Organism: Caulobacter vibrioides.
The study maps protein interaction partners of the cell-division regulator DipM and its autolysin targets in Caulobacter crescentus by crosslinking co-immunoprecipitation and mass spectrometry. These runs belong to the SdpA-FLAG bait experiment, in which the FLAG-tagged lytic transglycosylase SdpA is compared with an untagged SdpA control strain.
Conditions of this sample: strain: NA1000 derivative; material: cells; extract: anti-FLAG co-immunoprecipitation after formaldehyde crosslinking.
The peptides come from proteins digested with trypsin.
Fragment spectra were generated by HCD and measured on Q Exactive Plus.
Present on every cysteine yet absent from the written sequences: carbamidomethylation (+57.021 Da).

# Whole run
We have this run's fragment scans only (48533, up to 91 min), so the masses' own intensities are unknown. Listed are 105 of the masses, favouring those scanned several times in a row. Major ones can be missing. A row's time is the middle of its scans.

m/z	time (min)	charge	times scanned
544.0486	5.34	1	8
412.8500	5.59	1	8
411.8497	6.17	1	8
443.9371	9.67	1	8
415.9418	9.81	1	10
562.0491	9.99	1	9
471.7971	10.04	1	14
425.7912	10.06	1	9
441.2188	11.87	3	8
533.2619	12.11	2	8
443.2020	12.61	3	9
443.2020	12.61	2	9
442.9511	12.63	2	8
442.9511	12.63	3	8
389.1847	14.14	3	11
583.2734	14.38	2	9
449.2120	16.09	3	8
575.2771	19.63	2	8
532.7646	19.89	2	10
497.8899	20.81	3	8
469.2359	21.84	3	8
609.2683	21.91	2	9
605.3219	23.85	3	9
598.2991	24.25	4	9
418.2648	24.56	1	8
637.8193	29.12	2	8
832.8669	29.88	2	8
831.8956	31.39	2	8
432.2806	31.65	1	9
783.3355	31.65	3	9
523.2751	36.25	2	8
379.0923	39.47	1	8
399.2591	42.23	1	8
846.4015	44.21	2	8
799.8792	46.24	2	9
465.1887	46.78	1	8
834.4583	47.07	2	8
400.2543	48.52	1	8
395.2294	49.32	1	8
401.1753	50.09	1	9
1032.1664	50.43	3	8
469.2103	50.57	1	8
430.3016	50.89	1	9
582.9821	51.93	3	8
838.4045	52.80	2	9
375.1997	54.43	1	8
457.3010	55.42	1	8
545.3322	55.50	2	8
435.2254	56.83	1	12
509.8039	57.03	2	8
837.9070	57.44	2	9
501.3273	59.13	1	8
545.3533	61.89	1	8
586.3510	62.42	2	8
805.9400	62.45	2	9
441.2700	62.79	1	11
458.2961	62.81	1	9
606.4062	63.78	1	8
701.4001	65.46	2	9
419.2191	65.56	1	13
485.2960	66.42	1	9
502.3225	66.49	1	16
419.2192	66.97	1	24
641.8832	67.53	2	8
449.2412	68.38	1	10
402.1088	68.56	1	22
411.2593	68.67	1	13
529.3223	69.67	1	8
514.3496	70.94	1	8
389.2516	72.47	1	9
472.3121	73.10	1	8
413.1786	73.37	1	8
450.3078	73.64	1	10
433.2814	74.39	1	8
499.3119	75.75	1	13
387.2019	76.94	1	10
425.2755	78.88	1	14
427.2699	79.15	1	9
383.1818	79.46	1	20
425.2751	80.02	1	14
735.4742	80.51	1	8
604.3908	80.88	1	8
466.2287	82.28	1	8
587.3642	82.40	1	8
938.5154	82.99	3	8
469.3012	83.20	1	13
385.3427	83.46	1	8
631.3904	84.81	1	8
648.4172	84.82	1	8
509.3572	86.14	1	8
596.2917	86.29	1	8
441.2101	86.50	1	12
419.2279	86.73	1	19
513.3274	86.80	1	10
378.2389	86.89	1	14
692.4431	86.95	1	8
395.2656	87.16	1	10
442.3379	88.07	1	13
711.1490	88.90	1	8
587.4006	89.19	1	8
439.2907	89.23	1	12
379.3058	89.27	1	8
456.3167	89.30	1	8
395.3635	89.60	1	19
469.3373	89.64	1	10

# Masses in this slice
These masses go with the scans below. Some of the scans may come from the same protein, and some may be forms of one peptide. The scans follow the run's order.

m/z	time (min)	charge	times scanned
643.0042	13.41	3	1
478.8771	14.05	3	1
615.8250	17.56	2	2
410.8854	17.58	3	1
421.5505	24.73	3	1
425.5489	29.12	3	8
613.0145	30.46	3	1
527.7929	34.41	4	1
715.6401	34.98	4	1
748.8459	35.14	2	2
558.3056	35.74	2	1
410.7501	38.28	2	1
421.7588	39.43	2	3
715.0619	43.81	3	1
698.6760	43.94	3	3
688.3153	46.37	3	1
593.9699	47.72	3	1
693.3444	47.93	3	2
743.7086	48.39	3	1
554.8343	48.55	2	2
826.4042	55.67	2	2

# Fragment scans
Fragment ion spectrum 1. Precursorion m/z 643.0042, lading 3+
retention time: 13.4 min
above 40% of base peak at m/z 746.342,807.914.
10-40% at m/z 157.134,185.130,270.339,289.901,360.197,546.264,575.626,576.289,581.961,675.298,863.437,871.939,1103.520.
Candidate: LAQGGGLKVNDKAEADANR
Match probability: 90%
Explained peaks: a2 (157.134), b2 (185.130), y3 (360.197), y5 (546.264), y6 (675.298), y7 (746.342), y16^2 (807.914), y17-NH3^2 (863.437), y17^2 (871.939), y10 (1103.520)

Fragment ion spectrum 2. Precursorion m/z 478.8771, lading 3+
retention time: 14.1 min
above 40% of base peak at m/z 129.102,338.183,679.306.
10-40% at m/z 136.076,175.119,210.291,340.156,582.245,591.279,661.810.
Candidate: TKYDM(+15.99)TPEDYR
Match probability: 90%
Explained peaks: Y immonium (136.076), y1 (175.119), y2 (338.183), y5^2 (340.156), b5-CH4SO (591.279), y5 (679.306)

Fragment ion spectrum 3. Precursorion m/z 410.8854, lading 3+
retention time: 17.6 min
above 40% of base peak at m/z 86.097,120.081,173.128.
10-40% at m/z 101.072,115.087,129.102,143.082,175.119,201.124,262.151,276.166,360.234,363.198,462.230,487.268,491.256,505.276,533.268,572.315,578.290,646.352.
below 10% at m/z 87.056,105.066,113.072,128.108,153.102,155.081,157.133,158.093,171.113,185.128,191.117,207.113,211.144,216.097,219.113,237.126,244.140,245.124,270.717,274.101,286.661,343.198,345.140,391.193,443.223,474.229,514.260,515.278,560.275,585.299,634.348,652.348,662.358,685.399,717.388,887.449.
Candidate: AAATQAALAAESR
Match probability: 99%
Explained peaks: L/I immonium (86.097), Q immonium (101.072), a2 (115.087), b2 (143.082), y1-NH3 (158.093), y1 (175.119), y2-H2O (244.140), y2-NH3 (245.124), y2 (262.151), y3 (391.193), b5 (443.223), y4 (462.230), b6 (514.260), y5 (533.268), b7 (585.299), y6 (646.352), y7 (717.388)

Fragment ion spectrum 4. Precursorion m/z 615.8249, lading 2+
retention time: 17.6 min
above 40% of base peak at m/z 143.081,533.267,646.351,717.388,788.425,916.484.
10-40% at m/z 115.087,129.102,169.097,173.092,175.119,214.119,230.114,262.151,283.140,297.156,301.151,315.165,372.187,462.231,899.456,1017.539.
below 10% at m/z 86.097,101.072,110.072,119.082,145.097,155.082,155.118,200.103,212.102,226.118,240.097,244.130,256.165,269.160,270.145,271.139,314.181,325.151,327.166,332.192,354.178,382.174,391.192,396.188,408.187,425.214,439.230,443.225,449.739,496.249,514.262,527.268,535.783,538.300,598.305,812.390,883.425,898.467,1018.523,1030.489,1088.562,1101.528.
The same neutral mass as scan 3, in a different charge state and at about the same time. Recurring here: scan 3's b6, y1, y2, y3, y4, y5, y6 and y7.
Candidate: AAATQAALAAESR
Match probability: 99%
Explained peaks: L/I immonium (86.097), Q immonium (101.072), a2 (115.087), b2 (143.081), internal AT-CO (145.097), internal AT-H2O (155.082), internal AT (173.092), y1 (175.119), internal QA (200.103), internal TQ-H2O (212.102), b3 (214.119), internal AAT-H2O (226.118), internal TQ (230.114), internal AAT (244.130), internal AAL (256.165), y2 (262.151), internal QAA (271.139), internal ATQ-H2O (283.140), b4-H2O (297.156), internal ATQ (301.151), b4 (315.165), internal AATQ (372.187), y3 (391.192), b5-H2O (425.214), b5 (443.225), y9-H2O^2 (449.739), y4 (462.231), b6-H2O (496.249), b6 (514.262), y5 (533.267), y11-H2O^2 (535.783), y6 (646.351), y7 (717.388), y8 (788.425), y9-H2O (898.467), y9-NH3 (899.456), y9 (916.484), y10 (1017.539), y11 (1088.562)

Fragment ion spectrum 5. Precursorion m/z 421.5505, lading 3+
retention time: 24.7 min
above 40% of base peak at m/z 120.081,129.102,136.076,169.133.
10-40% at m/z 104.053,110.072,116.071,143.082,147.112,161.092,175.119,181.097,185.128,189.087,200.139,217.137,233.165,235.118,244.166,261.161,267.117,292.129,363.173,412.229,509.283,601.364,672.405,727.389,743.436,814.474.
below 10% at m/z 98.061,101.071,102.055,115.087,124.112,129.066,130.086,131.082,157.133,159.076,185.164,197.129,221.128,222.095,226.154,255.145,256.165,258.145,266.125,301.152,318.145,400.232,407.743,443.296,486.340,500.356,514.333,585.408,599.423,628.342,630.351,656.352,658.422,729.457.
Candidate: LMYQAFPHQK
Match probability: 99%
Explained peaks: Q immonium (101.071), M immonium (104.053), H immonium (110.072), F immonium (120.081), y1-H2O (129.102), y1-NH3 (130.086), Y immonium (136.076), y1 (147.112), a2 (217.137), y4^2 (255.145), y2-NH3 (258.145), y3 (412.229), y4 (509.283), y5 (656.352), y6 (727.389)
Probable co-eluting peptide: STFLAAASAAKPK [z=3] - b2 (189.087), y2 (244.166), y4 (443.296), y5 (514.333), y6 (601.364), y7 (672.405), y8 (743.436), y9 (814.474)

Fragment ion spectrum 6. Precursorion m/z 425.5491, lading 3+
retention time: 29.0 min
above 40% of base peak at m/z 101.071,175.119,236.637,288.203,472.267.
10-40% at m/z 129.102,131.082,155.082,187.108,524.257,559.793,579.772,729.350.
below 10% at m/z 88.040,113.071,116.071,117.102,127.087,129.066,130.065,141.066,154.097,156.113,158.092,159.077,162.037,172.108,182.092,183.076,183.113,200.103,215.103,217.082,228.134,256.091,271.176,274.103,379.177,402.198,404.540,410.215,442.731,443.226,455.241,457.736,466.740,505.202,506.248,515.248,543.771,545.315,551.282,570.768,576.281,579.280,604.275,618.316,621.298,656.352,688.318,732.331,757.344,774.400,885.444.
Candidate: VGADHM(+15.99)GRFIR
Match probability: 40%
Explained peaks: D immonium (88.040), a2 (129.102), y1-NH3 (158.092), y1 (175.119), b3 (228.134), y2-NH3 (271.176), y2 (288.203), y7^2 (466.740), y8-H2O^2 (515.248), y8^2 (524.257), y10-H2O^2 (579.280), y10-NH3^2 (579.772)

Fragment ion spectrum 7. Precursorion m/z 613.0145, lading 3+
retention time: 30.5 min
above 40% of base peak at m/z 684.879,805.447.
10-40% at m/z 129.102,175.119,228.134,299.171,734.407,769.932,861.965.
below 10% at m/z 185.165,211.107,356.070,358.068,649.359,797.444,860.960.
Candidate: VQAAVAALHYRPNISAR
Match probability: 90%
Explained peaks: y1 (175.119), b2-NH3 (211.107), b2 (228.134), b3 (299.171), y11^2 (649.359), y12^2 (684.879), y13^2 (734.407), y14^2 (769.932), y15^2 (805.447), y16-NH3^2 (860.960)

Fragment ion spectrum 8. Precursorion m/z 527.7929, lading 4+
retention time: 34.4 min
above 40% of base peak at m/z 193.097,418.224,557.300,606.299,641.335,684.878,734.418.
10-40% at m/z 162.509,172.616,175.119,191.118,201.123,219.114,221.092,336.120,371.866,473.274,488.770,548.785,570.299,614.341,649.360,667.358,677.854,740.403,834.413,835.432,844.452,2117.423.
Relative to scan 7, the neutral mass is about 271.12 Da heavier. The peaks in common include scan 7's y1, y11^2, y12^2 and y13^2. Shifted by that mass: that scan's b3 to 570.299 (b5 here).
Candidate: DRVQAAVAALHYRPNISAR
Match probability: 90%
Explained peaks: y1 (175.119), internal IS (201.123), y9^3 (371.866), y8^2 (488.770), y9-NH3^2 (548.785), y9^2 (557.300), b5 (570.299), b6 (641.335), y11^2 (649.360), y12^2 (684.878), y13^2 (734.418), b7 (740.403)

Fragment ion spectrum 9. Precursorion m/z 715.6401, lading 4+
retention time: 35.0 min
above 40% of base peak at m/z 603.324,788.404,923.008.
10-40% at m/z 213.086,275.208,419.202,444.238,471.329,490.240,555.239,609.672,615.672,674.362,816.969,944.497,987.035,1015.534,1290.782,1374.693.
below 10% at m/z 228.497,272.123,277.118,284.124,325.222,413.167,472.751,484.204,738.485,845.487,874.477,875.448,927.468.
Candidate: (-17.03)-QVHAALANVGAPDAEAAPTPKEPAVPVKK
Match probability: 99%
Explained peaks: internal PD (213.086), internal AEA (272.123), y2 (275.208), internal APD (284.124), internal PVK (325.222), internal PDAE (413.167), b4 (419.202), b9^2 (444.238), y4 (471.329), b10^2 (472.751), internal PDAEA (484.204), b5 (490.240), internal PDAEAA (555.239), b6 (603.324), y18^3 (615.672), b7 (674.362), y7 (738.485), b8 (788.404), y16^2 (816.969), y17^2 (874.477), y18^2 (923.008), b10-NH3 (927.468), b10 (944.497), y20^2 (987.035), b11 (1015.534), y12 (1290.782)

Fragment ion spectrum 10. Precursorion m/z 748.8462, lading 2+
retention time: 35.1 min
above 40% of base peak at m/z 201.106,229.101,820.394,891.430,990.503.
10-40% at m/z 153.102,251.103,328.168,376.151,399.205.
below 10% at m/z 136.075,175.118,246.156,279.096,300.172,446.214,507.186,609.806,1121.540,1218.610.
Candidate: DYPMVAPNYAEAR
Match probability: 99%
Explained peaks: Y immonium (136.075), y1 (175.118), internal PM-CO (201.106), internal PM (229.101), y2 (246.156), a2 (251.103), b2 (279.096), internal PMV (328.168), b3 (376.151), internal PMVA (399.205), y8^2 (446.214), b4 (507.186), y11^2 (609.806), y7 (820.394), y8 (891.430), y9 (990.503), y10 (1121.540), y11 (1218.610)

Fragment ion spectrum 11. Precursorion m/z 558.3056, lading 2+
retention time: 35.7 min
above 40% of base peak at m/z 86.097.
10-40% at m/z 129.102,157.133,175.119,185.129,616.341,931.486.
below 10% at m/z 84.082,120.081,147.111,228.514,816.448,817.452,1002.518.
Candidate: LADSIEQALR
Match probability: 99%
Explained peaks: L/I immonium (86.097), a2 (157.133), y1 (175.119), b2 (185.129), y5 (616.341), y7 (816.448), y8 (931.486), y9 (1002.518)

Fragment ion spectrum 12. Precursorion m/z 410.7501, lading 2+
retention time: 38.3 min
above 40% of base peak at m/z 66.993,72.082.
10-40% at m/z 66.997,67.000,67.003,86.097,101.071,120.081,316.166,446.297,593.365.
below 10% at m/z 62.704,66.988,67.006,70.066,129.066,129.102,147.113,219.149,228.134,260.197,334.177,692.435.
Candidate: GAVFSVLK
Match probability: 99%
Explained peaks: V immonium (72.082), L/I immonium (86.097), a2 (101.071), F immonium (120.081), b2 (129.066), y1-H2O (129.102), y1 (147.113), b3 (228.134), y2 (260.197), internal VFS-H2O (316.166), internal VFS (334.177), y4 (446.297), y5 (593.365), y6 (692.435)

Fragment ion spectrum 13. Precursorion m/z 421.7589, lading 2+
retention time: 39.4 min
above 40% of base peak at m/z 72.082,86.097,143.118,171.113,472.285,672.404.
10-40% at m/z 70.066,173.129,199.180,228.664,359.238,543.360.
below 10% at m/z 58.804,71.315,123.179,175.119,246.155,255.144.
Candidate: GLEALIAR
Match probability: 99%
Explained peaks: L/I immonium (86.097), a2 (143.118), b2 (171.113), y1 (175.119), y2 (246.155), y3 (359.238), y5 (543.360), y6 (672.404)

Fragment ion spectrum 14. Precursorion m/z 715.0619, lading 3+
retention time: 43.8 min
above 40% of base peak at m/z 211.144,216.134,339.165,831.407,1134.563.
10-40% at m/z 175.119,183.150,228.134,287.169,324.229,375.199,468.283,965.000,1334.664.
Candidate: SKAPIIVTGAAGFVGYHVAER
Match probability: 90%
Explained peaks: y1 (175.119), internal PI-CO (183.150), internal PI (211.144), b2 (216.134), b3 (287.169), internal PII (324.229), y3 (375.199), y7 (831.407), y10 (1134.563)

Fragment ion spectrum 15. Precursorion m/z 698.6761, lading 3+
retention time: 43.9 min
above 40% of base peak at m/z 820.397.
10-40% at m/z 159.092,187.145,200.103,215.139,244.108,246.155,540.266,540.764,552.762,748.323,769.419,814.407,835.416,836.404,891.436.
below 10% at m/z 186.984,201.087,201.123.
Compared with scan 10, this peptide measures about 597.33 Da heavier. Recurring here: scan 10's y2, y7 and y8.
Candidate: WGLPKDYPM(+15.99)VAPNYAEAR
Match probability: 90%
Explained peaks: W immonium (159.092), internal AE (201.087), b2 (244.108), y2 (246.155), b9^2 (552.762), y13-NH3^2 (748.323), y7 (820.397), y8 (891.436)

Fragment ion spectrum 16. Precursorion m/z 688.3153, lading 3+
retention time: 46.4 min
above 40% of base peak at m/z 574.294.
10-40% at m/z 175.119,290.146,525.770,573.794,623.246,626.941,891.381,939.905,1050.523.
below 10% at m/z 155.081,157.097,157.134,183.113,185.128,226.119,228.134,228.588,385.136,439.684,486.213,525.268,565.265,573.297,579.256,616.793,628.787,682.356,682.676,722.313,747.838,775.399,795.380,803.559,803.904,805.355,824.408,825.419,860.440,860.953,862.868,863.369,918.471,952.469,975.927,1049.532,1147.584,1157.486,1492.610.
Candidate: IAPGDDFDRAPWVSMDDR
Match probability: 99%
Explained peaks: a2 (157.134), y1 (175.119), b2 (185.128), internal APG (226.119), y2 (290.146), internal PGDD (385.136), y10^2 (616.793), y5 (623.246), y16^3 (626.941), y6 (722.313), y12^2 (747.838), y13^2 (805.355), y14^2 (862.868), y14^2+i (863.369), y15^2 (891.381), y16^2 (939.905)

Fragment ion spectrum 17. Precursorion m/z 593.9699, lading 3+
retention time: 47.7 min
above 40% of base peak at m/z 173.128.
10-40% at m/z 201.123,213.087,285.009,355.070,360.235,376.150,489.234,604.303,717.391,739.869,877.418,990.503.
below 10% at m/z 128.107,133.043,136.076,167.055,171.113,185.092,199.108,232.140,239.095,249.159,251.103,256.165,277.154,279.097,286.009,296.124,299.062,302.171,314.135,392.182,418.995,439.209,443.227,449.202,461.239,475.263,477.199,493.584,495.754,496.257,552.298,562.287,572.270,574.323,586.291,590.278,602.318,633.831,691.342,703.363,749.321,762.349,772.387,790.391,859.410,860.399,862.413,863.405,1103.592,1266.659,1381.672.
Candidate: SITPDYLICLEDGRK
Match probability: 99%
Explained peaks: C(cam) immonium (133.043), Y immonium (136.076), internal TP-CO (171.113), a2 (173.128), internal PD-CO (185.092), internal TP (199.108), b2 (201.123), internal PD (213.087), internal YL-CO (249.159), internal DY-CO (251.103), internal YL (277.154), internal DY (279.097), internal TPD-H2O (296.124), b3 (302.171), internal TPD (314.135), y3 (360.235), internal PDY (376.150), internal DYL (392.182), y7^2 (439.209), y4 (475.263), internal TPDY (477.199), internal PDYL (489.234), y12^3 (493.584), y8^2 (495.754), y8^2+i (496.257), y9^2 (552.298), y5-H2O (586.291), internal PDYLI (602.318), y5 (604.303), y10^2 (633.831), y11^2 (691.342), y6 (717.391), y12^2 (739.869), internal PDYLIC (762.349), b7-H2O (772.387), b7 (790.391), y7-H2O (859.410), y7-NH3 (860.399), y7 (877.418), y8 (990.503), y9 (1103.592), y10 (1266.659), y11 (1381.672)

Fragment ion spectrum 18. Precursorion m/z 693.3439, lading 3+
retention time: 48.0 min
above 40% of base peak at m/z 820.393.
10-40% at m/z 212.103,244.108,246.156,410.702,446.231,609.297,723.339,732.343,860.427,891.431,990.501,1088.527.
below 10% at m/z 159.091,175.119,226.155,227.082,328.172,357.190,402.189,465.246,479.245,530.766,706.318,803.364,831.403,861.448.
Relative to scan 15, the neutral mass is about 16.00 Da lighter. Shared peaks include that scan's b2, y2, y7 and y8.
Candidate: WGLPKDYPMVAPNYAEAR
Match probability: 99%
Explained peaks: W immonium (159.091), y1 (175.119), internal PN (212.103), internal PK (226.155), b2 (244.108), y2 (246.156), b3 (357.190), y7-NH3^2 (402.189), y7^2 (410.702), y4 (446.231), b8^2 (479.245), y5 (609.297), y6-NH3 (706.318), y6 (723.339), internal PKDYPM (732.343), y7-NH3 (803.364), y7 (820.393), b7 (860.427), y8 (891.431), y9 (990.501), b9 (1088.527)

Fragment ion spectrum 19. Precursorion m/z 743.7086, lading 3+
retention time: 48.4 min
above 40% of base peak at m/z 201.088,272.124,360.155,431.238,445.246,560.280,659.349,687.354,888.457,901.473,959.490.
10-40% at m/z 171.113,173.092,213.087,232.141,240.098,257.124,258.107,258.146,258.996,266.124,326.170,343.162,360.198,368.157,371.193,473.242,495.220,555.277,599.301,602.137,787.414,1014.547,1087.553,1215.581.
Candidate: AEAASTLAGLEQQATQVEAQGR
Match probability: 99%
Explained peaks: internal GL (171.113), a2 (173.092), b2 (201.088), y2 (232.141), internal EQ-H2O (240.098), internal QQ (257.124), internal EQ (258.107), b3 (272.124), b4 (343.162), y3 (360.198), internal LEQ (371.193), y4 (431.238), y5 (560.280), y11-H2O^2 (599.301), y6 (659.349), y7 (787.414), y8 (888.457), y9 (959.490), y10 (1087.553)

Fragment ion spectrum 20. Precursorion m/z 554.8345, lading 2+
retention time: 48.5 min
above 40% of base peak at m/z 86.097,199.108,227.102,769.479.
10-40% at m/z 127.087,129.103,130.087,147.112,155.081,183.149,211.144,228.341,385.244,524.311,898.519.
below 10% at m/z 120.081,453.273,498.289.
Candidate: LPEPLLEAVK
Match probability: 90%
Explained peaks: L/I immonium (86.097), y1-H2O (129.103), y1-NH3 (130.087), y1 (147.112), a2 (183.149), internal PE-CO (199.108), b2 (211.144), internal PE (227.102), y7^2 (385.244), internal EPLL (453.273), y9^2 (498.289), y7 (769.479), y8 (898.519)

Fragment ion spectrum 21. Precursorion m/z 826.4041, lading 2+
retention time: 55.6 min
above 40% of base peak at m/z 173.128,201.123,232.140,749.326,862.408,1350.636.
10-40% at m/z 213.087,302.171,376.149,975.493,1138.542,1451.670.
Relative to scan 17, this peptide measures about 128.09 Da lighter. Shared peaks include that scan's b2 and b3. Shifted by that mass: scan 17's y3 to 232.140 (y2 here), y7 to 749.326 (y6 here), y8 to 862.408 (y7 here), y9 to 975.493 (y8 here).
Candidate: SITPDYLICLEDGR
Match probability: 99%
Explained peaks: a2 (173.128), b2 (201.123), internal PD (213.087), y2 (232.140), b3 (302.171), internal PDY (376.149), y6 (749.326), y7 (862.408), y8 (975.493), y11 (1350.636), y12 (1451.670)

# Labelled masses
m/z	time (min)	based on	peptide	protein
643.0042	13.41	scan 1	LAQGGGLKVNDKAEADANR	tyrS
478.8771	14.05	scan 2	TKYDM(+15.99)TPEDYR	mucR2
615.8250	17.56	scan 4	AAATQAALAAESR	cdzB
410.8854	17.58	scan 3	AAATQAALAAESR	cdzB
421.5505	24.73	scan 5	LMYQAFPHQK	cdzB
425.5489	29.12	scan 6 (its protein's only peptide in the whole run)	VGADHM(+15.99)GRFIR (only a guess)	iolC, if the peptide is right (rests on one peptide)
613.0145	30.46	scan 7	VQAAVAALHYRPNISAR	LacI-family transcriptional regulator (A0A0H3C9V7)
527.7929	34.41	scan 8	DRVQAAVAALHYRPNISAR	LacI-family transcriptional regulator (A0A0H3C9V7)
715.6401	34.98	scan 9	(-17.03)-QVHAALANVGAPDAEAAPTPKEPAVPVKK	mucR2
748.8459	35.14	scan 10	DYPMVAPNYAEAR	mucR2
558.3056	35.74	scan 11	LADSIEQALR	uvrA
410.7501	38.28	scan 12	GAVFSVLK	Membrane lipoprotein (A0A0H3CAD4)
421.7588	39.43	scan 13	GLEALIAR	DUF1285 domain-containing protein (A0A0H3C596)
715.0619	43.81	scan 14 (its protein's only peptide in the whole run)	SKAPIIVTGAAGFVGYHVAER	UDP-N-acetylglucosamine 4-epimerase (A0A0H3CC61) (rests on one peptide)
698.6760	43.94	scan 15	WGLPKDYPM(+15.99)VAPNYAEAR	mucR2
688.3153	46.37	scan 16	IAPGDDFDRAPWVSMDDR	LacI-family transcriptional regulator (A0A0H3C9V7)
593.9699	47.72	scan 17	SITPDYLICLEDGRK	mucR2
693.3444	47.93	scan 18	WGLPKDYPMVAPNYAEAR	mucR2
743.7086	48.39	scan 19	AEAASTLAGLEQQATQVEAQGR	cdzB
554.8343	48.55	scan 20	LPEPLLEAVK	Antitoxin protein (A0A0H3C712)
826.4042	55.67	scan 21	SITPDYLICLEDGR	mucR2

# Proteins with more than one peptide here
- Scans 2, 9, 10, 15, 17, 18 and 21: 6 peptides of ROS/MUCR transcriptional regulator MucR2 (mucR2, A0A0H3C684). These scans cover residues 35-78, 88-98 and 101-118 of its 139 residues.
- Scans 3, 4, 5 and 19: 3 peptides of Type I secretion protein CdzB, adaptor (cdzB, A0A0H3C5E3). These scans cover residues 129-141, 239-260 and 320-329 of its 413 residues.
- Scans 7, 8 and 16: 3 peptides of LacI-family transcriptional regulator (CCNA_02132, A0A0H3C9V7). These scans cover residues 37-55 and 148-165 of its 339 residues.